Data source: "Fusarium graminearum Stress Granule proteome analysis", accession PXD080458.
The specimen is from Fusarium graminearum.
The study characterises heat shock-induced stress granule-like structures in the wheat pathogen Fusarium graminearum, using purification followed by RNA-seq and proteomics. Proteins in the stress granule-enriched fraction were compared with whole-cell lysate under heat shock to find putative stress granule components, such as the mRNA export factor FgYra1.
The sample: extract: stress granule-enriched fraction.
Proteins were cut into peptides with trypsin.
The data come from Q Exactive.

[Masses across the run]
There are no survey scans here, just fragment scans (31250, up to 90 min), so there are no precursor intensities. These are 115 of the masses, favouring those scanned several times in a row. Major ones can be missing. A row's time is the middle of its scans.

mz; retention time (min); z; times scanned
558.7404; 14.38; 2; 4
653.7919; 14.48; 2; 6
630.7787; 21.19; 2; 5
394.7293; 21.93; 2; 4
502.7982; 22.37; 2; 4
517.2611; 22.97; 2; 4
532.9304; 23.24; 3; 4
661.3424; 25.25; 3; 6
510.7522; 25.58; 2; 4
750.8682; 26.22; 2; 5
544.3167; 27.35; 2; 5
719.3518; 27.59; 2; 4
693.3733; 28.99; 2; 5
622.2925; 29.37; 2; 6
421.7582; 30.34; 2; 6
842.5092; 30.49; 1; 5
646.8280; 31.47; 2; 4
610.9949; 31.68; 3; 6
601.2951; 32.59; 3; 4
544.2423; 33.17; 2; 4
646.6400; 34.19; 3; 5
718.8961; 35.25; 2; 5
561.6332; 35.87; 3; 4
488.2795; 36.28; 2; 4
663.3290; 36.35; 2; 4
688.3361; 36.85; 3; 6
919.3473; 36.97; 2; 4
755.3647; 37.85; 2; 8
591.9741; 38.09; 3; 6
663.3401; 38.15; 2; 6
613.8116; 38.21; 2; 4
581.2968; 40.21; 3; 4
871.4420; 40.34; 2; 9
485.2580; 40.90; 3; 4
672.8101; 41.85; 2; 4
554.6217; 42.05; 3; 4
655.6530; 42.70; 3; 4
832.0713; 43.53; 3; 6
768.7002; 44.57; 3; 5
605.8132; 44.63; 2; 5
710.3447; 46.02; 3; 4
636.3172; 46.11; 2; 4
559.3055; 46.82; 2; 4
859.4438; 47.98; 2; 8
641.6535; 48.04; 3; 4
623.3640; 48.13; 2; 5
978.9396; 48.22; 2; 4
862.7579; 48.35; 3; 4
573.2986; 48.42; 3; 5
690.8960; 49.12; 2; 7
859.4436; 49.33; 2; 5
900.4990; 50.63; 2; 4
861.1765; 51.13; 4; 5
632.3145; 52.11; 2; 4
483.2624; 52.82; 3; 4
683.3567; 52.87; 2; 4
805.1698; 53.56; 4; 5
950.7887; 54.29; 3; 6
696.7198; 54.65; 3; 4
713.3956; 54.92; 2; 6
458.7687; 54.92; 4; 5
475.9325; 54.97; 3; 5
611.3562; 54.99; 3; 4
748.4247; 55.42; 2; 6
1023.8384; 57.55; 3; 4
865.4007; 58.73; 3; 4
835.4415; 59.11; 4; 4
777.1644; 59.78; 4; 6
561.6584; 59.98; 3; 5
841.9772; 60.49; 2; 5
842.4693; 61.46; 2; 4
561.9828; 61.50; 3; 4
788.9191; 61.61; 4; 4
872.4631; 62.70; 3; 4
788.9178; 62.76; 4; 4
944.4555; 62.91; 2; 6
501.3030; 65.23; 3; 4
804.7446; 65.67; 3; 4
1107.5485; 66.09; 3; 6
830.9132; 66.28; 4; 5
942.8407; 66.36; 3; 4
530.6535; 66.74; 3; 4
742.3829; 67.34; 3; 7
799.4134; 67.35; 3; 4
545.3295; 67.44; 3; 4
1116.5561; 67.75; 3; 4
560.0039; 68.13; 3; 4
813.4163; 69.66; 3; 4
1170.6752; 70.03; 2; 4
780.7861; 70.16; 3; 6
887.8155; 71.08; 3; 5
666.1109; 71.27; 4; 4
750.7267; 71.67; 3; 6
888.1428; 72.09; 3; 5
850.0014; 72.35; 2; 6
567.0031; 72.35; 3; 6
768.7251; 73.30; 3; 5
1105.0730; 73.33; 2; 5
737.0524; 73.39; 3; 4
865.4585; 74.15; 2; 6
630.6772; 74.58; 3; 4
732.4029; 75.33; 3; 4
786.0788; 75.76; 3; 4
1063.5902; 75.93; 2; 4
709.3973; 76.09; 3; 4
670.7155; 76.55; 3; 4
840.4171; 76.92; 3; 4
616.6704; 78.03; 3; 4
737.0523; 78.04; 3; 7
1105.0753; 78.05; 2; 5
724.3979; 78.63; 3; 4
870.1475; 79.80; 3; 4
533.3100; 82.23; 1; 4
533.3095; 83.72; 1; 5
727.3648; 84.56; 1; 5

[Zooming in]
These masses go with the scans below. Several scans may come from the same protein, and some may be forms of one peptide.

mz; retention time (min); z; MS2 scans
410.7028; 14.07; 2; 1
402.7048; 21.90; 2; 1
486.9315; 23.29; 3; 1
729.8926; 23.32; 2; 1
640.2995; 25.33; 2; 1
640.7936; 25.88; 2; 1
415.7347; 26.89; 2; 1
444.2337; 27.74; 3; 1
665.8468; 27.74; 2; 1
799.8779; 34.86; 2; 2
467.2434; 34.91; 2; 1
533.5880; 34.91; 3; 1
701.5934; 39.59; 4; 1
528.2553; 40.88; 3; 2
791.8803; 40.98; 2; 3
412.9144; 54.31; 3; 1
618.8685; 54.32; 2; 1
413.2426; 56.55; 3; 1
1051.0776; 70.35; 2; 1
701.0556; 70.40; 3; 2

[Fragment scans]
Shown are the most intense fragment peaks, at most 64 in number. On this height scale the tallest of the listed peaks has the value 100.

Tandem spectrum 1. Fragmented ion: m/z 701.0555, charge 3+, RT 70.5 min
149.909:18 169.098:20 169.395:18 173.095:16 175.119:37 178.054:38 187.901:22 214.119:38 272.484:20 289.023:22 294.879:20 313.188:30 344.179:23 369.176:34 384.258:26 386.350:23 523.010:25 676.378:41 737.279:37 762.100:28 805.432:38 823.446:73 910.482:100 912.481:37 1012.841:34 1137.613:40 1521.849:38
Fragment matches: y1+ = 175.12 | y6+ = 676.38 | y7+ = 823.45 | y8+ = 910.48 | y10+ = 1137.61 | b3+ = 214.12 | b4+ = 313.19 | y7-H2O+ = 805.43 | internal PA = 169.10 | internal PAAE = 369.18
Putative IDs:
#1 GVGVVPAAEALNLSFTGVMLR	probable
Protein: NADH-quinone oxidoreductase subunit D domain-containing protein (FUG_LOCUS431745, A0A2H3FJ41, Gibberella zeae)

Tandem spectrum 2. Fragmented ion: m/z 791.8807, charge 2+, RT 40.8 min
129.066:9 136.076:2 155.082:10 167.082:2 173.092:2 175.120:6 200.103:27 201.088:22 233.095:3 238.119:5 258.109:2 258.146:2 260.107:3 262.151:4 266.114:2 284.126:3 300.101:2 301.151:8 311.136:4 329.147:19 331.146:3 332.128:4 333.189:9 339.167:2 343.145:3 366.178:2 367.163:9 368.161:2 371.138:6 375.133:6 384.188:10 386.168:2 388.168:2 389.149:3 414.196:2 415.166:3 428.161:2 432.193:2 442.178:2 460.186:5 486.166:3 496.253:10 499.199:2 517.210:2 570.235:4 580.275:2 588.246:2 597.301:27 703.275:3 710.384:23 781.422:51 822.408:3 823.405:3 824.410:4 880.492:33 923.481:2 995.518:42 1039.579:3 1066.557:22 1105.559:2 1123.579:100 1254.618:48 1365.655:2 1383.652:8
Fragment matches: y1+ = 175.12 | y2+ = 262.15 | y3+ = 333.19 | y4+ = 496.25 | y5+ = 597.30 | y6+ = 710.38 | y7+ = 781.42 | y8+ = 880.49 | y9+ = 995.52 | y10+ = 1066.56 | y11+ = 1123.58 | y12+ = 1254.62 | y13+ = 1383.65 | b2+ = 129.07 | b3+ = 200.10 | b4+ = 329.15 | b5+ = 460.19 | b6+ = 517.21 | b7+ = 588.25 | b8+ = 703.28 | y5-NH3+ = 580.28 | y11-H2O+ = 1105.56 | y13-H2O+ = 1365.66 | b4-H2O+ = 311.14 | b5-H2O+ = 442.18 | b6-H2O+ = 499.20 | b7-H2O+ = 570.24 | a4+ = 301.15 | a5+ = 432.19 | internal AE-CO = 173.09 | internal AE = 201.09 | internal MGA = 260.11 | internal AEM = 332.13 | internal MGAD = 375.13 | internal AEMG = 389.15 | Y immonium = 136.08
Putative IDs:
#1 GAAEMGADVAITYASR	secure
Protein: Mannitol dehydrogenase (FUG_LOCUS170439, Q86ZP3, Gibberella zeae)

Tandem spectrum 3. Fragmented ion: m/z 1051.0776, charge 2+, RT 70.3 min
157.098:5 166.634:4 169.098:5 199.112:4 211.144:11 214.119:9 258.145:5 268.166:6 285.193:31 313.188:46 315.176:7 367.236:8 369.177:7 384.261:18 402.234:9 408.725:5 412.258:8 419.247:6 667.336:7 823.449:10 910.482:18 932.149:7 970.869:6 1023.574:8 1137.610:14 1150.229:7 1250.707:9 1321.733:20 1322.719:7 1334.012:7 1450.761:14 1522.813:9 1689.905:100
The same neutral mass as scan 1, in a different charge state and at about the same time. Recurring here: scan 1's b3+, b4+, y7+, y8+ and y10+.
Fragment matches: y3+ = 419.25 | y7+ = 823.45 | y8+ = 910.48 | y9+ = 1023.57 | y10+ = 1137.61 | y11+ = 1250.71 | y12+ = 1321.73 | y13+ = 1450.76 | y16+ = 1689.91 | b2+ = 157.10 | b3+ = 214.12 | b4+ = 313.19 | b5+ = 412.26 | a4+ = 285.19 | a5+ = 384.26 | internal PA = 169.10 | internal TGV = 258.15 | internal VPA = 268.17 | internal VVPA = 367.24 | internal PAAE = 369.18
Putative IDs:
#1 GVGVVPAAEALNLSFTGVMLR	secure
Protein: NADH-quinone oxidoreductase subunit D domain-containing protein (FUG_LOCUS431745, A0A2H3FJ41, Gibberella zeae)

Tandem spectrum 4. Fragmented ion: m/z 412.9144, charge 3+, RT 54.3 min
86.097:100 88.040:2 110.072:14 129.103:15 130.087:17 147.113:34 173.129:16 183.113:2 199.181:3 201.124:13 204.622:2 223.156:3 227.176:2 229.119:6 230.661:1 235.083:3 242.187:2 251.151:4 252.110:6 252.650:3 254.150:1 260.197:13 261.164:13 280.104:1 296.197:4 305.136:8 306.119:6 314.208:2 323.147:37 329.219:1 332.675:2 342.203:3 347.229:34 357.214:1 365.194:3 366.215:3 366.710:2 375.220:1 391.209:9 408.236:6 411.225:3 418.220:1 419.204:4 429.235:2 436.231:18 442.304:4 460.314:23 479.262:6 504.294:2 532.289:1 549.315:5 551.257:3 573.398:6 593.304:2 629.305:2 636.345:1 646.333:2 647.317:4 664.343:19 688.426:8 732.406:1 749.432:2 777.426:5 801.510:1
Fragment matches: y1+ = 147.11 | y2+ = 260.20 | y3+ = 347.23 | y4+ = 460.31 | y4++ = 230.66 | y5+ = 573.40 | y6+ = 688.43 | y7+ = 801.51 | b3+ = 323.15 | b4+ = 436.23 | b5+ = 549.32 | b6+ = 664.34 | b6++ = 332.68 | b7+ = 777.43 | y1-H2O+ = 129.10 | y1-NH3+ = 130.09 | y2-H2O+ = 242.19 | y3-H2O+ = 329.22 | y4-H2O+ = 442.30 | b3-H2O+ = 305.14 | b3-NH3+ = 306.12 | b4-H2O+ = 418.22 | b4-NH3+ = 419.20 | b5-NH3+ = 532.29 | b6-H2O+ = 646.33 | b6-NH3+ = 647.32 | a4+ = 408.24 | a6+ = 636.35 | a7+ = 749.43 | internal LS-CO = 173.13 | internal LS-H2O = 183.11 | internal IL-CO = 199.18 | internal LS = 201.12 | internal HI-CO = 223.16 | internal IL = 227.18 | internal LD = 229.12 | internal HI = 251.15 | internal NH = 252.11 | internal LLS-H2O = 296.20 | internal LLS = 314.21 | internal ILD = 342.20 | internal NHI = 365.19 | internal DLLS = 429.24 | internal HILD = 479.26 | L/I immonium = 86.10 | D immonium = 88.04 | H immonium = 110.07
Putative IDs:
#1 ANHILDLLSLK	secure
Protein: Mannitol dehydrogenase (FUG_LOCUS170439, Q86ZP3, Gibberella zeae)

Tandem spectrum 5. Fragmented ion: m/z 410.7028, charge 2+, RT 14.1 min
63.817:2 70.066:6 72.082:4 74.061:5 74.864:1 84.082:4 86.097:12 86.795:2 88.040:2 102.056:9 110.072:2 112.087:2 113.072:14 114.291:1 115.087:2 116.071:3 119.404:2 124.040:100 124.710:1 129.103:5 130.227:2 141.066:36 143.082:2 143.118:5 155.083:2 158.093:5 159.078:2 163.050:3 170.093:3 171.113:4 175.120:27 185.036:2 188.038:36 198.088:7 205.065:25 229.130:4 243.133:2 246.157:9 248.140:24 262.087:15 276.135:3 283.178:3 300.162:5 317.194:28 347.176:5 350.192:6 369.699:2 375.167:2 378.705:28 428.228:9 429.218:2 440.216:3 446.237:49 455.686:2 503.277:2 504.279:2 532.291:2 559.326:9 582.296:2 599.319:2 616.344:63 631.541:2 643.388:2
Fragment matches: y1+ = 175.12 | y2+ = 246.16 | y3+ = 317.19 | y4+ = 446.24 | y5+ = 559.33 | y6+ = 616.34 | b2+ = 205.07 | b3+ = 262.09 | b4+ = 375.17 | y1-NH3+ = 158.09 | y2-NH3+ = 229.13 | y4-H2O+ = 428.23 | y6-NH3+ = 599.32 | b2-CH4SO+ = 141.07 | b3-CH4SO+ = 198.09 | b5-CH4SO+ = 440.22 | a4+ = 347.18 | parent-CH4SO++ = 378.71 | internal AA-CO = 115.09 | internal AA = 143.08 | internal GI-CO = 143.12 | internal GI = 171.11 | internal IE = 243.13 | L/I immonium = 86.10 | E immonium = 102.06 | R-NH3 immonium = 112.09
Putative IDs:
#1 GM[Oxidation]GIEAAR	secure
Protein: Mannitol dehydrogenase (FUG_LOCUS170439, Q86ZP3, Gibberella zeae)

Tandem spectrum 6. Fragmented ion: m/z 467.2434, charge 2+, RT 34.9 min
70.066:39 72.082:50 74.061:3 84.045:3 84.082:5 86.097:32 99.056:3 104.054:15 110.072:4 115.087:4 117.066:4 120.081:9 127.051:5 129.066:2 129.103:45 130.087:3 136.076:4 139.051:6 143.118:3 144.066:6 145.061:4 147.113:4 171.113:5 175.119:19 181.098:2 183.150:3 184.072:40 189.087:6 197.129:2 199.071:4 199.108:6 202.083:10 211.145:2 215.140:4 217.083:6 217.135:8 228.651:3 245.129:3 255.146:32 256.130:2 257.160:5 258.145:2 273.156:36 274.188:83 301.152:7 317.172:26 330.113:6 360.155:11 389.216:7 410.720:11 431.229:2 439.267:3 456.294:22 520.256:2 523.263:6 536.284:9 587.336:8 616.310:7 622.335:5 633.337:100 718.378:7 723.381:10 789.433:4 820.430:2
Fragment matches: y1+ = 175.12 | y2+ = 274.19 | y3+ = 389.22 | y4+ = 536.28 | y5+ = 633.34 | y5++ = 317.17 | y7+ = 789.43 | b2+ = 145.06 | b3+ = 202.08 | b4+ = 301.15 | y2-NH3+ = 257.16 | y5-NH3+ = 616.31 | b2-H2O+ = 127.05 | b3-H2O+ = 184.07 | a2+ = 117.07 | a4+ = 273.16 | internal VP = 197.13 | internal PF-CO = 217.14 | internal PF = 245.13 | internal PFD = 360.16 | P immonium = 70.07 | V immonium = 72.08 | F immonium = 120.08
Putative IDs:
#1 GSGVPFDVR	secure
Protein: NADH-quinone oxidoreductase subunit D domain-containing protein (FUG_LOCUS431745, A0A2H3FJ41, Gibberella zeae)

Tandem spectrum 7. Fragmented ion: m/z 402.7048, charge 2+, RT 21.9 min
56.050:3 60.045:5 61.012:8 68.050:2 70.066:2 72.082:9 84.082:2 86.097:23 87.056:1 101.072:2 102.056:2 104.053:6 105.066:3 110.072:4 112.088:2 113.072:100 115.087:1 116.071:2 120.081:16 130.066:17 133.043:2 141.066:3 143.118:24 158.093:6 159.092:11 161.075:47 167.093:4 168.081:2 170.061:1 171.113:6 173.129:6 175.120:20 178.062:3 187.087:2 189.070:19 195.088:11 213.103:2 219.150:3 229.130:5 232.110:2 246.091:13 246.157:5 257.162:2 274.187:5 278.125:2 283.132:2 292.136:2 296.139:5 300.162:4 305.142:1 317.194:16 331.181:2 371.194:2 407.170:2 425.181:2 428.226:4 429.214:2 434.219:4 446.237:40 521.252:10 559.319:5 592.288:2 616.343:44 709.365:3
Compared with scan 5, this peptide measures about 16.00 Da lighter. The peaks in common include scan 5's y1+, y2+, y3+, y4+, y5+ and y6+. Moved by the same mass: scan 5's b2+ to 189.07, b3+ to 246.09.
Fragment matches: y1+ = 175.12 | y2+ = 246.16 | y3+ = 317.19 | y4+ = 446.24 | y5+ = 559.32 | y6+ = 616.34 | b2+ = 189.07 | b3+ = 246.09 | y1-NH3+ = 158.09 | y2-NH3+ = 229.13 | y4-H2O+ = 428.23 | y4-NH3+ = 429.21 | a2+ = 161.08 | internal GI-CO = 143.12 | internal GI = 171.11 | internal GIEA = 371.19 | L/I immonium = 86.10 | E immonium = 102.06 | M immonium = 104.05 | R-NH3 immonium = 112.09
Putative IDs:
#1 GMGIEAAR	secure
Protein: Mannitol dehydrogenase (FUG_LOCUS170439, Q86ZP3, Gibberella zeae)
Another precursor seems to contribute: GHTEWASC[Carbamidomethyl]VR, charge 3, m/z 401.52; its peaks: b2+ = 195.09 | y2+ = 274.19 | b3+ = 296.14 | b4+ = 425.18 | y3+ = 434.22 | y4+ = 521.25 | y5+ = 592.29

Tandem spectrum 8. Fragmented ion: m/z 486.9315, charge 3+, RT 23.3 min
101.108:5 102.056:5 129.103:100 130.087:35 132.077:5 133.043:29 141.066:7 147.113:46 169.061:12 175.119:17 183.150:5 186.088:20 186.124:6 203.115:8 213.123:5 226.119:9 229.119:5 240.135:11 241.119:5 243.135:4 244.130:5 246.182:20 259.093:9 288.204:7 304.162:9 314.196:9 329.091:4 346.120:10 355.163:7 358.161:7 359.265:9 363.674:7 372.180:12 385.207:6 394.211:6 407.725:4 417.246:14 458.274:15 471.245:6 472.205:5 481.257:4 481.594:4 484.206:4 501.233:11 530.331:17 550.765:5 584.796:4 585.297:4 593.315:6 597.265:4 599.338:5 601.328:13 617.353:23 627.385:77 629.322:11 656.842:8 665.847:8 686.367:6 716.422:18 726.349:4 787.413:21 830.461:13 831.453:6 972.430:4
Fragment matches: y1+ = 147.11 | y2+ = 246.18 | y3+ = 359.27 | y5+ = 617.35 | y6+ = 716.42 | y7+ = 830.46 | y11++ = 601.33 | y12++ = 665.85 | b5+ = 501.23 | b6+ = 629.32 | b10++ = 550.77 | b12++ = 656.84 | y1-H2O+ = 129.10 | y1-NH3+ = 130.09 | y5-H2O+ = 599.34 | b2-H2O+ = 240.14 | b2-NH3+ = 241.12 | b5-NH3+ = 484.21 | b7-NH3+ = 726.35 | b7-NH3++ = 363.67 | a1+ = 101.11 | parent-NH3+++ = 481.26 | internal VEE = 358.16 | internal EEL = 372.18 | internal VEEL = 471.25 | internal NVEE = 472.21 | E immonium = 102.06 | parent-NH3+++ isotope = 481.59
Putative IDs:
#1 KEGADKNVEELVK	secure
Protein: Mannitol dehydrogenase (FUG_LOCUS170439, Q86ZP3, Gibberella zeae)

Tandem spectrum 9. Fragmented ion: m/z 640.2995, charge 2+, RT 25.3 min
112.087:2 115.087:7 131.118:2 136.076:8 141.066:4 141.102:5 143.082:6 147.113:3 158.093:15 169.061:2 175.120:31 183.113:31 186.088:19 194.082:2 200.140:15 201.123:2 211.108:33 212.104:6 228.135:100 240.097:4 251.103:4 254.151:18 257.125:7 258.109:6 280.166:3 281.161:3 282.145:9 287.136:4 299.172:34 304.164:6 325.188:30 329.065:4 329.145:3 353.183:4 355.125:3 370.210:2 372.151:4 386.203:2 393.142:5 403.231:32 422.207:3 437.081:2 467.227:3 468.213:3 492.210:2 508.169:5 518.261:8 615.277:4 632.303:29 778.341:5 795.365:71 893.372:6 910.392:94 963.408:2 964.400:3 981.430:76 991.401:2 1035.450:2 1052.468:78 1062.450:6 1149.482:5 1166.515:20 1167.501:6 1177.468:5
Fragment matches: y1+ = 175.12 | y2+ = 304.16 | y3+ = 403.23 | y4+ = 518.26 | y5+ = 632.30 | y6+ = 795.37 | y7+ = 910.39 | y8+ = 981.43 | y9+ = 1052.47 | y10+ = 1166.52 | b2+ = 228.14 | b3+ = 299.17 | b4+ = 370.21 | y1-NH3+ = 158.09 | y2-NH3+ = 287.14 | y3-NH3+ = 386.20 | y5-NH3+ = 615.28 | y6-NH3+ = 778.34 | y7-NH3+ = 893.37 | y8-NH3+ = 964.40 | y9-NH3+ = 1035.45 | y10-NH3+ = 1149.48 | b2-NH3+ = 211.11 | b3-H2O+ = 281.16 | b3-NH3+ = 282.15 | b4-NH3+ = 353.18 | b5-H2O+ = 467.23 | b5-NH3+ = 468.21 | a2+ = 200.14 | internal AA-CO = 115.09 | internal AA = 143.08 | internal NA = 186.09 | internal NAA = 257.13 | internal AAD = 258.11 | internal NDV = 329.15 | internal NAAD = 372.15 | internal DYN = 393.14 | internal YNDV = 492.21 | internal DYND = 508.17 | R-NH3 immonium = 112.09 | Y immonium = 136.08
Putative IDs:
#1 LNAADYNDVER	secure
Protein: Mannitol dehydrogenase (FUG_LOCUS170439, Q86ZP3, Gibberella zeae)

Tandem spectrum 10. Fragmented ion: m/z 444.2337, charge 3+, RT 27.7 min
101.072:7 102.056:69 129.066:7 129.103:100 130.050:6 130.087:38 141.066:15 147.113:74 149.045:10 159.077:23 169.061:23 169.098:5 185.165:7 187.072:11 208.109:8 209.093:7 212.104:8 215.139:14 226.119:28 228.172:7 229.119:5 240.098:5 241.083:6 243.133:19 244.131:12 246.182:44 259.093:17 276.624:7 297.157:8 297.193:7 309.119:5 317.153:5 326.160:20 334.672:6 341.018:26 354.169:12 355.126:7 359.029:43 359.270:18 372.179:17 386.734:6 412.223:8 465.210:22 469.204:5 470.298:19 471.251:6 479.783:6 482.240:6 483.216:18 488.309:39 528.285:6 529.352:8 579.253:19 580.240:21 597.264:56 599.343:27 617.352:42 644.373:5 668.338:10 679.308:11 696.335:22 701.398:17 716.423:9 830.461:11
Against scan 8, this peptide measures about 128.09 Da lighter. Recurring here: scan 8's y1+, y2+, y3+, y5+, y6+ and y7+.
Fragment matches: y1+ = 147.11 | y2+ = 246.18 | y3+ = 359.27 | y4+ = 488.31 | y5+ = 617.35 | y6+ = 716.42 | y7+ = 830.46 | y8++ = 479.78 | b2+ = 187.07 | y1-H2O+ = 129.10 | y1-NH3+ = 130.09 | y2-H2O+ = 228.17 | y4-H2O+ = 470.30 | y5-H2O+ = 599.34 | b2-H2O+ = 169.06 | b3-H2O+ = 240.10 | b4-H2O+ = 355.13 | b6-H2O+ = 597.26 | b7-H2O+ = 696.34 | a1+ = 102.06 | a2+ = 159.08 | internal GA-CO = 101.07 | internal GA = 129.07 | internal EL-CO = 215.14 | internal VE = 229.12 | internal EE-H2O = 241.08 | internal EL = 243.13 | internal DK = 244.13 | internal EE = 259.09 | internal EEL-H2O = 354.17 | internal EEL = 372.18
Putative IDs:
#1 EGADKNVEELVK	secure
Protein: Mannitol dehydrogenase (FUG_LOCUS170439, Q86ZP3, Gibberella zeae)

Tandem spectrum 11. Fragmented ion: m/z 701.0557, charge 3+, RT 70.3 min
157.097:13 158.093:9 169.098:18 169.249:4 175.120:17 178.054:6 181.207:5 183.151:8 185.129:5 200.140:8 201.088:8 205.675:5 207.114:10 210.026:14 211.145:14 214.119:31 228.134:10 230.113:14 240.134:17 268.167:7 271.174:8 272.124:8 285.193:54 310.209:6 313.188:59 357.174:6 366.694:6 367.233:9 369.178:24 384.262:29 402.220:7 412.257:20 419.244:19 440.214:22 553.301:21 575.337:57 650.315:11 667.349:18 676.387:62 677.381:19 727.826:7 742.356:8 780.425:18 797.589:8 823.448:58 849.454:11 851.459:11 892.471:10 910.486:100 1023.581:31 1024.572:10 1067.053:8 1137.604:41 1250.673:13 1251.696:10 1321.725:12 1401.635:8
The same precursor as scan 1 and at about the same time. The peaks in common include scan 1's b3+, b4+, y1+, y6+, y7+, y8+ and y10+.
Fragment matches: y1+ = 175.12 | y3+ = 419.24 | y5+ = 575.34 | y6+ = 676.39 | y7+ = 823.45 | y8+ = 910.49 | y9+ = 1023.58 | y10+ = 1137.60 | y11+ = 1250.67 | y12+ = 1321.73 | b2+ = 157.10 | b3+ = 214.12 | b4+ = 313.19 | b5+ = 412.26 | b9+ = 780.43 | b10+ = 851.46 | y1-NH3+ = 158.09 | y2-NH3+ = 271.17 | y3-NH3+ = 402.22 | y8-H2O+ = 892.47 | a4+ = 285.19 | a5+ = 384.26 | internal PA = 169.10 | internal AL = 185.13 | internal LN-CO = 200.14 | internal AE = 201.09 | internal LN = 228.13 | internal PAA = 240.13 | internal VPA = 268.17 | internal AAE = 272.12 | internal VVPA = 367.23 | internal PAAE = 369.18 | internal PAAEA = 440.21 | internal PAAEAL = 553.30
Putative IDs:
#1 GVGVVPAAEALNLSFTGVMLR	secure
Protein: NADH-quinone oxidoreductase subunit D domain-containing protein (FUG_LOCUS431745, A0A2H3FJ41, Gibberella zeae)

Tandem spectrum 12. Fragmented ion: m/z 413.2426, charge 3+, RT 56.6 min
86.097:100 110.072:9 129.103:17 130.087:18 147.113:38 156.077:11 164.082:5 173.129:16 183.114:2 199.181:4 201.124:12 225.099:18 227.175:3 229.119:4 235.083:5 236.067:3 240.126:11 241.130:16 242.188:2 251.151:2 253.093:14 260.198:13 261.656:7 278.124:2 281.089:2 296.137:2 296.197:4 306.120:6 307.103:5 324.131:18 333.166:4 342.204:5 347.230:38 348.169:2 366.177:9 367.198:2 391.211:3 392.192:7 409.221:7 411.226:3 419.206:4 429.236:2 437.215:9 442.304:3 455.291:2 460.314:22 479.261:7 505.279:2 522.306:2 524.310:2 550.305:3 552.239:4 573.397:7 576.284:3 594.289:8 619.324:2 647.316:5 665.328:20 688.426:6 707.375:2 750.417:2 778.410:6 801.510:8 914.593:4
Against scan 4, the neutral mass is about 0.98 Da heavier. The peaks in common include that scan's y1+, y2+, y3+, y4+, y5+, y6+ and y7+. Moved by the same mass, divided by the ion's charge: scan 4's b3+ to 324.13, b4+ to 437.22, b5+ to 550.31, b6+ to 665.33, b6++ to 333.17.
Fragment matches: y1+ = 147.11 | y2+ = 260.20 | y3+ = 347.23 | y4+ = 460.31 | y5+ = 573.40 | y6+ = 688.43 | y7+ = 801.51 | y8+ = 914.59 | b3+ = 324.13 | b4+ = 437.22 | b5+ = 550.31 | b6+ = 665.33 | b6++ = 333.17 | b7+ = 778.41 | y1-H2O+ = 129.10 | y1-NH3+ = 130.09 | y2-H2O+ = 242.19 | y4-H2O+ = 442.30 | b3-H2O+ = 306.12 | b3-NH3+ = 307.10 | b4-H2O+ = 419.21 | b6-H2O+ = 647.32 | a3+ = 296.14 | a4+ = 409.22 | a5+ = 522.31 | a7+ = 750.42 | internal LS-CO = 173.13 | internal LS-H2O = 183.11 | internal IL-CO = 199.18 | internal LS = 201.12 | internal N[Deamidated]H-CO = 225.10 | internal IL = 227.18 | internal LD = 229.12 | internal HI = 251.15 | internal N[Deamidated]H = 253.09 | internal ILD = 342.20 | internal N[Deamidated]HI = 366.18 | internal DLLS = 429.24 | internal N[Deamidated]HIL = 479.26 | L/I immonium = 86.10 | H immonium = 110.07
Putative IDs:
#1 AN[Deamidated]HILDLLSLK	probable
Protein: Mannitol dehydrogenase (FUG_LOCUS170439, Q86ZP3, Gibberella zeae)

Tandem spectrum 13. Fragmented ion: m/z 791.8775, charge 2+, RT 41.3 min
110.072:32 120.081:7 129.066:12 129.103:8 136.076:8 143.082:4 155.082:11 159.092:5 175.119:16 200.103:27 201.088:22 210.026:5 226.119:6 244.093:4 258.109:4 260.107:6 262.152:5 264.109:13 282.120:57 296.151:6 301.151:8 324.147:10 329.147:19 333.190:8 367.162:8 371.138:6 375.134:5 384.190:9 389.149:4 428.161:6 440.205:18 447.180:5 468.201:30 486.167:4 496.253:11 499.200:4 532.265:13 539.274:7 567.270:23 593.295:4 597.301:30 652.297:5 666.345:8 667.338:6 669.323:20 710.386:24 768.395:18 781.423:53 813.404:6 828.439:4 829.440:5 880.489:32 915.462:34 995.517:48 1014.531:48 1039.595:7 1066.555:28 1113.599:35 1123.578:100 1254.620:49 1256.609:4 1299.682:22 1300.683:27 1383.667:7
The same precursor as scan 2 and at about the same time. The peaks in common include that scan's y6+, y7+, y8+, y9+, y10+, y11+, y12+ and y13+.
Fragment matches: y1+ = 175.12 | y2+ = 262.15 | y3+ = 333.19 | y4+ = 496.25 | y5+ = 597.30 | y6+ = 710.39 | y7+ = 781.42 | y8+ = 880.49 | y9+ = 995.52 | y10+ = 1066.56 | y11+ = 1123.58 | y12+ = 1254.62 | y13+ = 1383.67 | b2+ = 129.07 | b3+ = 200.10 | b4+ = 329.15 | b6-H2O+ = 499.20 | a4+ = 301.15 | internal AA = 143.08 | internal AE = 201.09 | internal GAD = 244.09 | internal MGA = 260.11 | internal MGAD = 375.13 | internal AEMG = 389.15 | Y immonium = 136.08
Putative IDs:
#1 GAAEMGADVAITYASR	secure
Protein: Mannitol dehydrogenase (FUG_LOCUS170439, Q86ZP3, Gibberella zeae)

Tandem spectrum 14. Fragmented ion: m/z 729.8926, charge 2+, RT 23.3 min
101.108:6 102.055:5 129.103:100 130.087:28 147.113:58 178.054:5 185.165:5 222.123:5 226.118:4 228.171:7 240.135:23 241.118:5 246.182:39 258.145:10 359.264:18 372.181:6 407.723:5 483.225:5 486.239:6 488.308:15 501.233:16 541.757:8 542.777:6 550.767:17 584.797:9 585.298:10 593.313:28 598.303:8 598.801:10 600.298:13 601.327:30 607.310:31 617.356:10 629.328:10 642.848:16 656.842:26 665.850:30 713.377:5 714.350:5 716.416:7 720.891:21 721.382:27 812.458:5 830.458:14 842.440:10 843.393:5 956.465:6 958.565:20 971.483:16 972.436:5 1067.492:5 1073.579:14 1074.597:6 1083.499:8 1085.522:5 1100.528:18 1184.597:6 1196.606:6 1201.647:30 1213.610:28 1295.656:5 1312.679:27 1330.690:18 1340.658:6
The same neutral mass as scan 8, at another charge and at about the same time. The peaks in common include that scan's y1+, y2+, y3+, y5+, y6+, y7+, y11++ and y12++.
Fragment matches: y1+ = 147.11 | y2+ = 246.18 | y3+ = 359.26 | y4+ = 488.31 | y5+ = 617.36 | y6+ = 716.42 | y7+ = 830.46 | y8+ = 958.57 | y9+ = 1073.58 | y11+ = 1201.65 | y11++ = 601.33 | y12+ = 1330.69 | y12++ = 665.85 | b2+ = 258.15 | b5+ = 501.23 | b6+ = 629.33 | b8+ = 842.44 | b9+ = 971.48 | b10+ = 1100.53 | b10++ = 550.77 | b11+ = 1213.61 | b11++ = 607.31 | b12+ = 1312.68 | b12++ = 656.84 | y1-H2O+ = 129.10 | y1-NH3+ = 130.09 | y2-H2O+ = 228.17 | y7-H2O+ = 812.46 | b2-H2O+ = 240.14 | b2-NH3+ = 241.12 | b5-H2O+ = 483.23 | b10-NH3+ = 1083.50 | b10-H2O++ = 541.76 | b11-H2O++ = 598.30 | b11-NH3++ = 598.80 | b12-NH3+ = 1295.66 | a1+ = 101.11 | parent-H2O++ = 720.89 | parent-NH3++ = 721.38 | internal EEL = 372.18 | E immonium = 102.06
Putative IDs:
#1 KEGADKNVEELVK	secure
Protein: Mannitol dehydrogenase (FUG_LOCUS170439, Q86ZP3, Gibberella zeae)

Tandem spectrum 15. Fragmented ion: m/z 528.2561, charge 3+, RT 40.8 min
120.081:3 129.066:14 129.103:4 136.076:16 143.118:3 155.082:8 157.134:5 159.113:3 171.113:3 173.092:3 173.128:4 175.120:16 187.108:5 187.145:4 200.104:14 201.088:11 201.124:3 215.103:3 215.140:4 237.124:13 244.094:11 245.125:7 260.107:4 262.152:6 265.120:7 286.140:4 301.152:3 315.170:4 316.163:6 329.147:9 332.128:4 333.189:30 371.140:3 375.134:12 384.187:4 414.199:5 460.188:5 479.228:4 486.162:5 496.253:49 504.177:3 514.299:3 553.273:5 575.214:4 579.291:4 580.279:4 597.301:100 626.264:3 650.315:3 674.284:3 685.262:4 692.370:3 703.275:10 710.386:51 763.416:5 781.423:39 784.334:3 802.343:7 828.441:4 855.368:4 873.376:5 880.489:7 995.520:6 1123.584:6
Same neutral mass as scan 2, in a different charge state and at about the same time. Shared peaks include that scan's y3+, y4+, y5+, y6+, y7+, y8+, y9+ and y11+.
Fragment matches: y1+ = 175.12 | y2+ = 262.15 | y3+ = 333.19 | y4+ = 496.25 | y5+ = 597.30 | y6+ = 710.39 | y7+ = 781.42 | y8+ = 880.49 | y9+ = 995.52 | y11+ = 1123.58 | b2+ = 129.07 | b3+ = 200.10 | b4+ = 329.15 | b5+ = 460.19 | b8+ = 703.28 | b9+ = 802.34 | b10+ = 873.38 | y2-NH3+ = 245.13 | y3-NH3+ = 316.16 | y4-NH3+ = 479.23 | y5-H2O+ = 579.29 | y5-NH3+ = 580.28 | y6-H2O+ = 692.37 | y7-H2O+ = 763.42 | b8-H2O+ = 685.26 | b9-H2O+ = 784.33 | b10-H2O+ = 855.37 | a4+ = 301.15 | internal VA-CO = 143.12 | internal VA = 171.11 | internal AE-CO = 173.09 | internal DV-CO = 187.11 | internal IT-CO = 187.15 | internal AE = 201.09 | internal DV = 215.10 | internal IT = 215.14 | internal TY-CO = 237.12 | internal GAD = 244.09 | internal MGA = 260.11 | internal TY = 265.12 | internal ADV = 286.14 | internal AEM = 332.13 | internal MGAD = 375.13 | Y immonium = 136.08
Putative IDs:
#1 GAAEMGADVAITYASR	secure
Protein: Mannitol dehydrogenase (FUG_LOCUS170439, Q86ZP3, Gibberella zeae)

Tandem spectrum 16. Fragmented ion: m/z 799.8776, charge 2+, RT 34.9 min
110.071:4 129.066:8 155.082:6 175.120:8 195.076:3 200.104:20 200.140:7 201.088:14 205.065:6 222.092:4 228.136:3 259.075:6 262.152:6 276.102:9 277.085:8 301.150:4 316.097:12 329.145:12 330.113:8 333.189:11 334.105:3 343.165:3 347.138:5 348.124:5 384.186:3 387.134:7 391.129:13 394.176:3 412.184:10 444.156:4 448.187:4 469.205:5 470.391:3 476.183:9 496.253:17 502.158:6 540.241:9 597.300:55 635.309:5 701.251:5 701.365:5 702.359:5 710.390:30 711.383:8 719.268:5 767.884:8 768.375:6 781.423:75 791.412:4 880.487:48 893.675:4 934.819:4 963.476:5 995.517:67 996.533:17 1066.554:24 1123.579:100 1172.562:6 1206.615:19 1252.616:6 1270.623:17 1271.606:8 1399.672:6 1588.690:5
Compared with scan 2, this peptide measures about 15.99 Da heavier. Shared peaks include that scan's y4+, y5+, y6+, y7+, y8+, y9+, y10+ and y11+. Shifted by that mass: scan 2's b5+ to 476.18, b8+ to 719.27, y12+ to 1270.62.
Fragment matches: y1+ = 175.12 | y2+ = 262.15 | y3+ = 333.19 | y4+ = 496.25 | y5+ = 597.30 | y6+ = 710.39 | y7+ = 781.42 | y8+ = 880.49 | y9+ = 995.52 | y10+ = 1066.55 | y11+ = 1123.58 | y12+ = 1270.62 | b2+ = 129.07 | b3+ = 200.10 | b4+ = 329.15 | b5+ = 476.18 | b8+ = 719.27 | y12-CH4SO+ = 1206.62 | b5-CH4SO+ = 412.18 | b6-CH4SO+ = 469.21 | b7-CH4SO+ = 540.24 | b8-H2O+ = 701.25 | a4+ = 301.15 | a5+ = 448.19 | parent-CH4SO++ = 767.88 | internal AE = 201.09 | internal M[Oxidation]G = 205.07 | internal EM[Oxidation]-H2O = 259.08 | internal M[Oxidation]GA = 276.10 | internal EM[Oxidation] = 277.09 | internal AEM[Oxidation]-H2O = 330.11 | internal GADV = 343.17 | internal AEM[Oxidation] = 348.12 | internal M[Oxidation]GAD = 391.13
Putative IDs:
#1 GAAEM[Oxidation]GADVAITYASR	secure
Protein: Mannitol dehydrogenase (FUG_LOCUS170439, Q86ZP3, Gibberella zeae)

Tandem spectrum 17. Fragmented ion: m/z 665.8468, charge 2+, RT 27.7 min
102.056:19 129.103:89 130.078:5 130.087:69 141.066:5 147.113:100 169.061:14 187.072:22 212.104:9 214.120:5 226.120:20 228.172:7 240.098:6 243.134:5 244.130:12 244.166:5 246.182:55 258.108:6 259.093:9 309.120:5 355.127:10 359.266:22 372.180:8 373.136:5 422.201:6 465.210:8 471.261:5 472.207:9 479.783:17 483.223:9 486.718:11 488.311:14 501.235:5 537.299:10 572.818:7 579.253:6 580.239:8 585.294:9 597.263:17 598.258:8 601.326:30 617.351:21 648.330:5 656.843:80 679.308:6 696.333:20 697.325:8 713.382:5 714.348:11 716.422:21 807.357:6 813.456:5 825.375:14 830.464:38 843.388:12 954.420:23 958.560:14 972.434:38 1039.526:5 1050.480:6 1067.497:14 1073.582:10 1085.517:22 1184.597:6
Same neutral mass as scan 10, in a different charge state and at about the same time. Recurring here: scan 10's y1+, y2+, y3+, y4+, y5+, y6+, y7+ and y8++.
Fragment matches: y1+ = 147.11 | y2+ = 246.18 | y3+ = 359.27 | y4+ = 488.31 | y5+ = 617.35 | y6+ = 716.42 | y7+ = 830.46 | y8+ = 958.56 | y8++ = 479.78 | y9+ = 1073.58 | y9++ = 537.30 | y10++ = 572.82 | y11++ = 601.33 | b2+ = 187.07 | b3+ = 258.11 | b4+ = 373.14 | b5+ = 501.24 | b7+ = 714.35 | b8+ = 843.39 | b8++ = 422.20 | b9+ = 972.43 | b9++ = 486.72 | b10+ = 1085.52 | b11+ = 1184.60 | y1-H2O+ = 129.10 | y1-NH3+ = 130.09 | y2-H2O+ = 228.17 | b2-H2O+ = 169.06 | b3-H2O+ = 240.10 | b4-H2O+ = 355.13 | b5-H2O+ = 483.22 | b6-H2O+ = 597.26 | b6-NH3+ = 598.26 | b7-H2O+ = 696.33 | b7-NH3+ = 697.33 | b8-H2O+ = 825.38 | b9-H2O+ = 954.42 | b10-H2O+ = 1067.50 | a1+ = 102.06 | parent-H2O++ = 656.84 | internal NV = 214.12 | internal EL = 243.13 | internal DK = 244.13 | internal EE = 259.09 | internal EEL = 372.18 | internal KNVE = 471.26 | internal NVEE = 472.21
Putative IDs:
#1 EGADKNVEELVK	secure
Protein: Mannitol dehydrogenase (FUG_LOCUS170439, Q86ZP3, Gibberella zeae)

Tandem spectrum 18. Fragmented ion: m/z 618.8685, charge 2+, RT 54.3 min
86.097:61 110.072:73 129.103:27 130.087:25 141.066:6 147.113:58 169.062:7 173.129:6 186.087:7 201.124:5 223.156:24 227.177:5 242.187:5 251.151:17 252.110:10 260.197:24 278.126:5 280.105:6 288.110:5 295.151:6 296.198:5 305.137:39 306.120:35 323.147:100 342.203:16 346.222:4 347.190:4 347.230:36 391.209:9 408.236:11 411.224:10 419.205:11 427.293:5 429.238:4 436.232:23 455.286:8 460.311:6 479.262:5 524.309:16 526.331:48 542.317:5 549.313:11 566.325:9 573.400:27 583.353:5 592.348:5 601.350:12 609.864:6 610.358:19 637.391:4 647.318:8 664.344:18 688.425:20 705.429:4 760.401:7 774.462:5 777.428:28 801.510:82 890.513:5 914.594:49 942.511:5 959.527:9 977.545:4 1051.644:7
The same neutral mass as scan 4, at another charge and at about the same time. The peaks in common include that scan's b7+, y1+, y2+, y3+, y4+, y5+, y6+ and y7+.
Fragment matches: y1+ = 147.11 | y2+ = 260.20 | y3+ = 347.23 | y4+ = 460.31 | y5+ = 573.40 | y6+ = 688.43 | y7+ = 801.51 | y8+ = 914.59 | y9++ = 526.33 | y10++ = 583.35 | b2+ = 186.09 | b3+ = 323.15 | b4+ = 436.23 | b5+ = 549.31 | b6+ = 664.34 | b7+ = 777.43 | b8+ = 890.51 | b9+ = 977.55 | y1-H2O+ = 129.10 | y1-NH3+ = 130.09 | y2-H2O+ = 242.19 | b2-NH3+ = 169.06 | b3-H2O+ = 305.14 | b3-NH3+ = 306.12 | b4-NH3+ = 419.21 | b6-NH3+ = 647.32 | b7-NH3+ = 760.40 | b9-H2O+ = 959.53 | a3+ = 295.15 | a4+ = 408.24 | parent-H2O++ = 609.86 | parent-NH3++ = 610.36 | internal LS-CO = 173.13 | internal LS = 201.12 | internal HI-CO = 223.16 | internal IL = 227.18 | internal HI = 251.15 | internal NH = 252.11 | internal ILD = 342.20 | internal LLSL = 427.29 | internal DLLS = 429.24 | internal ILDL = 455.29 | internal HILD = 479.26 | L/I immonium = 86.10 | H immonium = 110.07
Putative IDs:
#1 ANHILDLLSLK	secure
Protein: Mannitol dehydrogenase (FUG_LOCUS170439, Q86ZP3, Gibberella zeae)

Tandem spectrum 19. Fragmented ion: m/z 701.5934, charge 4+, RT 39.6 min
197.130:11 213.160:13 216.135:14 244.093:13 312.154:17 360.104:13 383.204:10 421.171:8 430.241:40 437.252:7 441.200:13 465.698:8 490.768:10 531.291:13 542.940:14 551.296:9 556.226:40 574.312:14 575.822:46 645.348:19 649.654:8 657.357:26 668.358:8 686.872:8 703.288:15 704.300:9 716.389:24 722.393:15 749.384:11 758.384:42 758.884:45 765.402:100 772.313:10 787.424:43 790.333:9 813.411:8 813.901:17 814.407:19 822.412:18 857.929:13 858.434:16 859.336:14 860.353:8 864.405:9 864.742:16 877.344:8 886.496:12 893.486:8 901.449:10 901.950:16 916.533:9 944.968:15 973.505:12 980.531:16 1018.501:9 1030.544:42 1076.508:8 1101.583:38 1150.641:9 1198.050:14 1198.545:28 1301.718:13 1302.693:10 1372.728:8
Fragment matches: y4+ = 430.24 | y5+ = 531.29 | y6+ = 668.36 | y7+ = 765.40 | y7++ = 383.20 | y8+ = 893.49 | y9+ = 980.53 | y9++ = 490.77 | y11+ = 1150.64 | y11++ = 575.82 | y12++ = 657.36 | y14++ = 758.38 | y15++ = 822.41 | y16++ = 857.93 | y17++ = 901.45 | y18++ = 944.97 | y19++ = 1018.50 | y22++ = 1198.05 | y24+++ = 864.41 | b2+ = 213.16 | y14-H2O++ = 749.38 | y15-H2O++ = 813.41 | y15-NH3++ = 813.90 | internal VP = 197.13 | internal SK = 216.14 | internal QD = 244.09 | internal PVD = 312.15 | internal DED = 360.10 | internal PVDE = 441.20 | internal PVDED = 556.23 | y14++ isotope = 758.88 | y15-NH3++ isotope = 814.41 | y16++ isotope = 858.43 | y24+++ isotope = 864.74 | y17++ isotope = 901.95 | y22++ isotope = 1198.55
Putative IDs:
#1 LVPVDEDFSSAQDSYGLSKPHTPGTR	secure
Protein: NADH-quinone oxidoreductase subunit D domain-containing protein (FUG_LOCUS431745, A0A2H3FJ41, Gibberella zeae)

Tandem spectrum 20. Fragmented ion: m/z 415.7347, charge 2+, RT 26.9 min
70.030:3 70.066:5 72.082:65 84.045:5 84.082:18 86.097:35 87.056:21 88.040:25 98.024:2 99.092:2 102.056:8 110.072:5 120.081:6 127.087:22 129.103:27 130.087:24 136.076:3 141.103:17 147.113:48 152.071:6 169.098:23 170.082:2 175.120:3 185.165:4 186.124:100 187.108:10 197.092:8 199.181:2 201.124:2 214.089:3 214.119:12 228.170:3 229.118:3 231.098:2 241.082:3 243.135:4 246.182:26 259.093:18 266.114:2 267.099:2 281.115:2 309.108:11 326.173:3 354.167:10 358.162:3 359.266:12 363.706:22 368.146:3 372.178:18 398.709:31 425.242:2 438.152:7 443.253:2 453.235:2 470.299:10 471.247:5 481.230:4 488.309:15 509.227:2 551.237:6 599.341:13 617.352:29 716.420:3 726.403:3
Against scan 17, the neutral mass is about 500.22 Da lighter. The peaks in common include scan 17's y1+, y2+, y3+, y4+, y5+ and y6+. Moved by the same mass: scan 17's b7+ to 214.12 (b2+ here).
Fragment matches: y1+ = 147.11 | y2+ = 246.18 | y3+ = 359.27 | y4+ = 488.31 | y5+ = 617.35 | y6+ = 716.42 | b2+ = 214.12 | y1-H2O+ = 129.10 | y1-NH3+ = 130.09 | y2-H2O+ = 228.17 | y4-H2O+ = 470.30 | y5-H2O+ = 599.34 | b2-NH3+ = 197.09 | a1+ = 87.06 | a2+ = 186.12 | internal VE-CO = 201.12 | internal VE = 229.12 | internal EE-CO = 231.10 | internal EE-H2O = 241.08 | internal EL = 243.14 | internal EE = 259.09 | internal EEL-H2O = 354.17 | internal VEE = 358.16 | internal EEL = 372.18 | internal VEEL = 471.25 | V immonium = 72.08 | E-H2O immonium = 84.05 | K-NH3 immonium = 84.08 | L/I immonium = 86.10 | E immonium = 102.06
Putative IDs:
#1 NVEELVK	secure
Protein: Mannitol dehydrogenase (FUG_LOCUS170439, Q86ZP3, Gibberella zeae)

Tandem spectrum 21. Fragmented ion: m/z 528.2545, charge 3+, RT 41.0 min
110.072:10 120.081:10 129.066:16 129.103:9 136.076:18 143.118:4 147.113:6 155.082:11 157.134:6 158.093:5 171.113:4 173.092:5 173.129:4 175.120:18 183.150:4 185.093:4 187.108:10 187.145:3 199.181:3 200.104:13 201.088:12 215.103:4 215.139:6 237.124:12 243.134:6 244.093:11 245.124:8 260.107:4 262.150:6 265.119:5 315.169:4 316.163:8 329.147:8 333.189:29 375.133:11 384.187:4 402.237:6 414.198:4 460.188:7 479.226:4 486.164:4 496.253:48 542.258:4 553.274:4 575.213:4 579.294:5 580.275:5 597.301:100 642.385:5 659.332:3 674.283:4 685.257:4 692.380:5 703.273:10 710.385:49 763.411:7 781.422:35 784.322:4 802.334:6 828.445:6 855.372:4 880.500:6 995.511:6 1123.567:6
Same neutral mass as scan 13, at another charge and at about the same time. The peaks in common include that scan's y2+, y3+, y4+, y5+, y6+, y7+, y9+ and y11+.
Fragment matches: y1+ = 175.12 | y2+ = 262.15 | y3+ = 333.19 | y4+ = 496.25 | y5+ = 597.30 | y6+ = 710.39 | y7+ = 781.42 | y9+ = 995.51 | y11+ = 1123.57 | b2+ = 129.07 | b3+ = 200.10 | b4+ = 329.15 | b5+ = 460.19 | b8+ = 703.27 | y1-NH3+ = 158.09 | y2-NH3+ = 245.12 | y3-NH3+ = 316.16 | y4-NH3+ = 479.23 | y5-H2O+ = 579.29 | y5-NH3+ = 580.28 | y6-H2O+ = 692.38 | y7-H2O+ = 763.41 | b8-H2O+ = 685.26 | b10-H2O+ = 855.37 | internal VA-CO = 143.12 | internal VA = 171.11 | internal AE-CO = 173.09 | internal DV-CO = 187.11 | internal IT-CO = 187.15 | internal AE = 201.09 | internal DV = 215.10 | internal IT = 215.14 | internal TY-CO = 237.12 | internal GAD = 244.09 | internal MGA = 260.11 | internal TY = 265.12 | internal MGAD = 375.13 | Y immonium = 136.08
Putative IDs:
#1 GAAEMGADVAITYASR	secure
Protein: Mannitol dehydrogenase (FUG_LOCUS170439, Q86ZP3, Gibberella zeae)

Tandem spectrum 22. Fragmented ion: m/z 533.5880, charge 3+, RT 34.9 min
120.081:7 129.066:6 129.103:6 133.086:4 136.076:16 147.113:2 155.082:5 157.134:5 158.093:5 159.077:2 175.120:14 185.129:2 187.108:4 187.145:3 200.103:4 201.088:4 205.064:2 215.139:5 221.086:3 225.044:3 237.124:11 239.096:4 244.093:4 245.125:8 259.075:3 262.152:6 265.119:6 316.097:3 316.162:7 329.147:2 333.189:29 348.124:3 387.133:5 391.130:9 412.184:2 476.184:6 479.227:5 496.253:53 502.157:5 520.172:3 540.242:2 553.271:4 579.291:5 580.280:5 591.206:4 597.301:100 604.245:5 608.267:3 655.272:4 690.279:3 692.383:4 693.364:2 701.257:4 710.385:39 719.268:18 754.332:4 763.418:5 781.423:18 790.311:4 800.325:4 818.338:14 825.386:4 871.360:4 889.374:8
Same neutral mass as scan 16, at another charge and at about the same time. Recurring here: scan 16's b8+, y1+, y2+, y3+, y4+, y5+, y6+ and y7+.
Fragment matches: y1+ = 175.12 | y2+ = 262.15 | y3+ = 333.19 | y4+ = 496.25 | y5+ = 597.30 | y6+ = 710.39 | y7+ = 781.42 | b2+ = 129.07 | b3+ = 200.10 | b4+ = 329.15 | b5+ = 476.18 | b7+ = 604.25 | b8+ = 719.27 | b9+ = 818.34 | b10+ = 889.37 | y1-NH3+ = 158.09 | y2-NH3+ = 245.13 | y3-NH3+ = 316.16 | y4-NH3+ = 479.23 | y5-H2O+ = 579.29 | y5-NH3+ = 580.28 | y6-NH3+ = 693.36 | y7-H2O+ = 763.42 | b5-CH4SO+ = 412.18 | b7-CH4SO+ = 540.24 | b8-CH4SO+ = 655.27 | b8-H2O+ = 701.26 | b9-H2O+ = 800.33 | b10-H2O+ = 871.36 | internal AI-CO = 157.13 | internal AS = 159.08 | internal AI = 185.13 | internal IT-CO = 187.15 | internal AE = 201.09 | internal M[Oxidation]G = 205.06 | internal IT = 215.14 | internal TY-CO = 237.12 | internal GAD = 244.09 | internal TY = 265.12 | internal AEM[Oxidation] = 348.12 | internal M[Oxidation]GAD = 391.13 | Y immonium = 136.08
Putative IDs:
#1 GAAEM[Oxidation]GADVAITYASR	secure
Protein: Mannitol dehydrogenase (FUG_LOCUS170439, Q86ZP3, Gibberella zeae)

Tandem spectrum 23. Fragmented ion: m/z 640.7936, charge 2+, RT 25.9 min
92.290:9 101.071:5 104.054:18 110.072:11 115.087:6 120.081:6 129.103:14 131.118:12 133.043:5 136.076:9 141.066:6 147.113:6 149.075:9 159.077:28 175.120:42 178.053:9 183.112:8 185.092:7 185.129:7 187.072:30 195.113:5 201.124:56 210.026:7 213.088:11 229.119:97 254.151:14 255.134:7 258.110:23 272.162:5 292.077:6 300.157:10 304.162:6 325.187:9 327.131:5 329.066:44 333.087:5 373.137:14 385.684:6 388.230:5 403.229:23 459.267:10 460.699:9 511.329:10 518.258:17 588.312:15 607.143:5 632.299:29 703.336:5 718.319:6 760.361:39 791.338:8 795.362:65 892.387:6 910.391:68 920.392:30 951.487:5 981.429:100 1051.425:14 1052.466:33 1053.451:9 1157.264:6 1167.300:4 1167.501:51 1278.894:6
Against scan 9, the neutral mass is about 0.99 Da heavier. Shared peaks include that scan's y2+, y3+, y4+, y5+, y6+, y7+, y8+ and y9+. Shifted by that mass: scan 9's b2+ to 229.12, b3+ to 300.16, y10+ to 1167.50.
Fragment matches: y1+ = 175.12 | y2+ = 304.16 | y3+ = 403.23 | y4+ = 518.26 | y5+ = 632.30 | y6+ = 795.36 | y7+ = 910.39 | y8+ = 981.43 | y9+ = 1052.47 | y10+ = 1167.50 | b2+ = 229.12 | b3+ = 300.16 | y7-H2O+ = 892.39 | a2+ = 201.12 | a3+ = 272.16 | internal N[Deamidated]A-CO = 159.08 | internal N[Deamidated]A = 187.07 | internal N[Deamidated]AA = 258.11 | internal N[Deamidated]AAD = 373.14 | Y immonium = 136.08
Putative IDs:
#1 LN[Deamidated]AADYNDVER	secure
Protein: Mannitol dehydrogenase (FUG_LOCUS170439, Q86ZP3, Gibberella zeae)

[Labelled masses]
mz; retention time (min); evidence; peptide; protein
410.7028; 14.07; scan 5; GM[Oxidation]GIEAAR; Mannitol dehydrogenase (Q86ZP3)
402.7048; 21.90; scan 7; GMGIEAAR; Mannitol dehydrogenase (Q86ZP3)
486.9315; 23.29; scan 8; KEGADKNVEELVK; Mannitol dehydrogenase (Q86ZP3)
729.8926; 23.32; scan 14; KEGADKNVEELVK; Mannitol dehydrogenase (Q86ZP3)
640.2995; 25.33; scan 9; LNAADYNDVER; Mannitol dehydrogenase (Q86ZP3)
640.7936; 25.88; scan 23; LN[Deamidated]AADYNDVER; Mannitol dehydrogenase (Q86ZP3)
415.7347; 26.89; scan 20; NVEELVK; Mannitol dehydrogenase (Q86ZP3)
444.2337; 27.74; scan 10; EGADKNVEELVK; Mannitol dehydrogenase (Q86ZP3)
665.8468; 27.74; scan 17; EGADKNVEELVK; Mannitol dehydrogenase (Q86ZP3)
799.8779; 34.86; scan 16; GAAEM[Oxidation]GADVAITYASR; Mannitol dehydrogenase (Q86ZP3)
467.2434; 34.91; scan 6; GSGVPFDVR; NADH-quinone oxidoreductase subunit D domain-containing protein (A0A2H3FJ41)
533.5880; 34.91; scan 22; GAAEM[Oxidation]GADVAITYASR; Mannitol dehydrogenase (Q86ZP3)
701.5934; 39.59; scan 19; LVPVDEDFSSAQDSYGLSKPHTPGTR; NADH-quinone oxidoreductase subunit D domain-containing protein (A0A2H3FJ41)
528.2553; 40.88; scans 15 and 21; GAAEMGADVAITYASR; Mannitol dehydrogenase (Q86ZP3)
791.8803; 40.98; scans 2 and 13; GAAEMGADVAITYASR; Mannitol dehydrogenase (Q86ZP3)
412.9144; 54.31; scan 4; ANHILDLLSLK; Mannitol dehydrogenase (Q86ZP3)
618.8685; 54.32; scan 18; ANHILDLLSLK; Mannitol dehydrogenase (Q86ZP3)
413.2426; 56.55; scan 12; AN[Deamidated]HILDLLSLK; Mannitol dehydrogenase (Q86ZP3)
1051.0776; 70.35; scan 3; GVGVVPAAEALNLSFTGVMLR; NADH-quinone oxidoreductase subunit D domain-containing protein (A0A2H3FJ41)
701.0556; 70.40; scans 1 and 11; GVGVVPAAEALNLSFTGVMLR; NADH-quinone oxidoreductase subunit D domain-containing protein (A0A2H3FJ41)

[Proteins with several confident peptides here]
- Scans 1, 3, 6, 11 and 19: 3 peptides of NADH-quinone oxidoreductase subunit D domain-containing protein (FUG_LOCUS431745, A0A2H3FJ41, Gibberella zeae). These scans cover residues 45-70 and 279-308 of its 468 residues.
- Scans 2, 4, 5, 7, 8, 9, 10, 12, 13, 14, 15, 16, 17, 18, 20, 21, 22 and 23: 7 peptides of Mannitol dehydrogenase (FUG_LOCUS170439, Q86ZP3, Gibberella zeae). These scans cover residues 8-18, 32-68 and 79-89 of its 266 residues.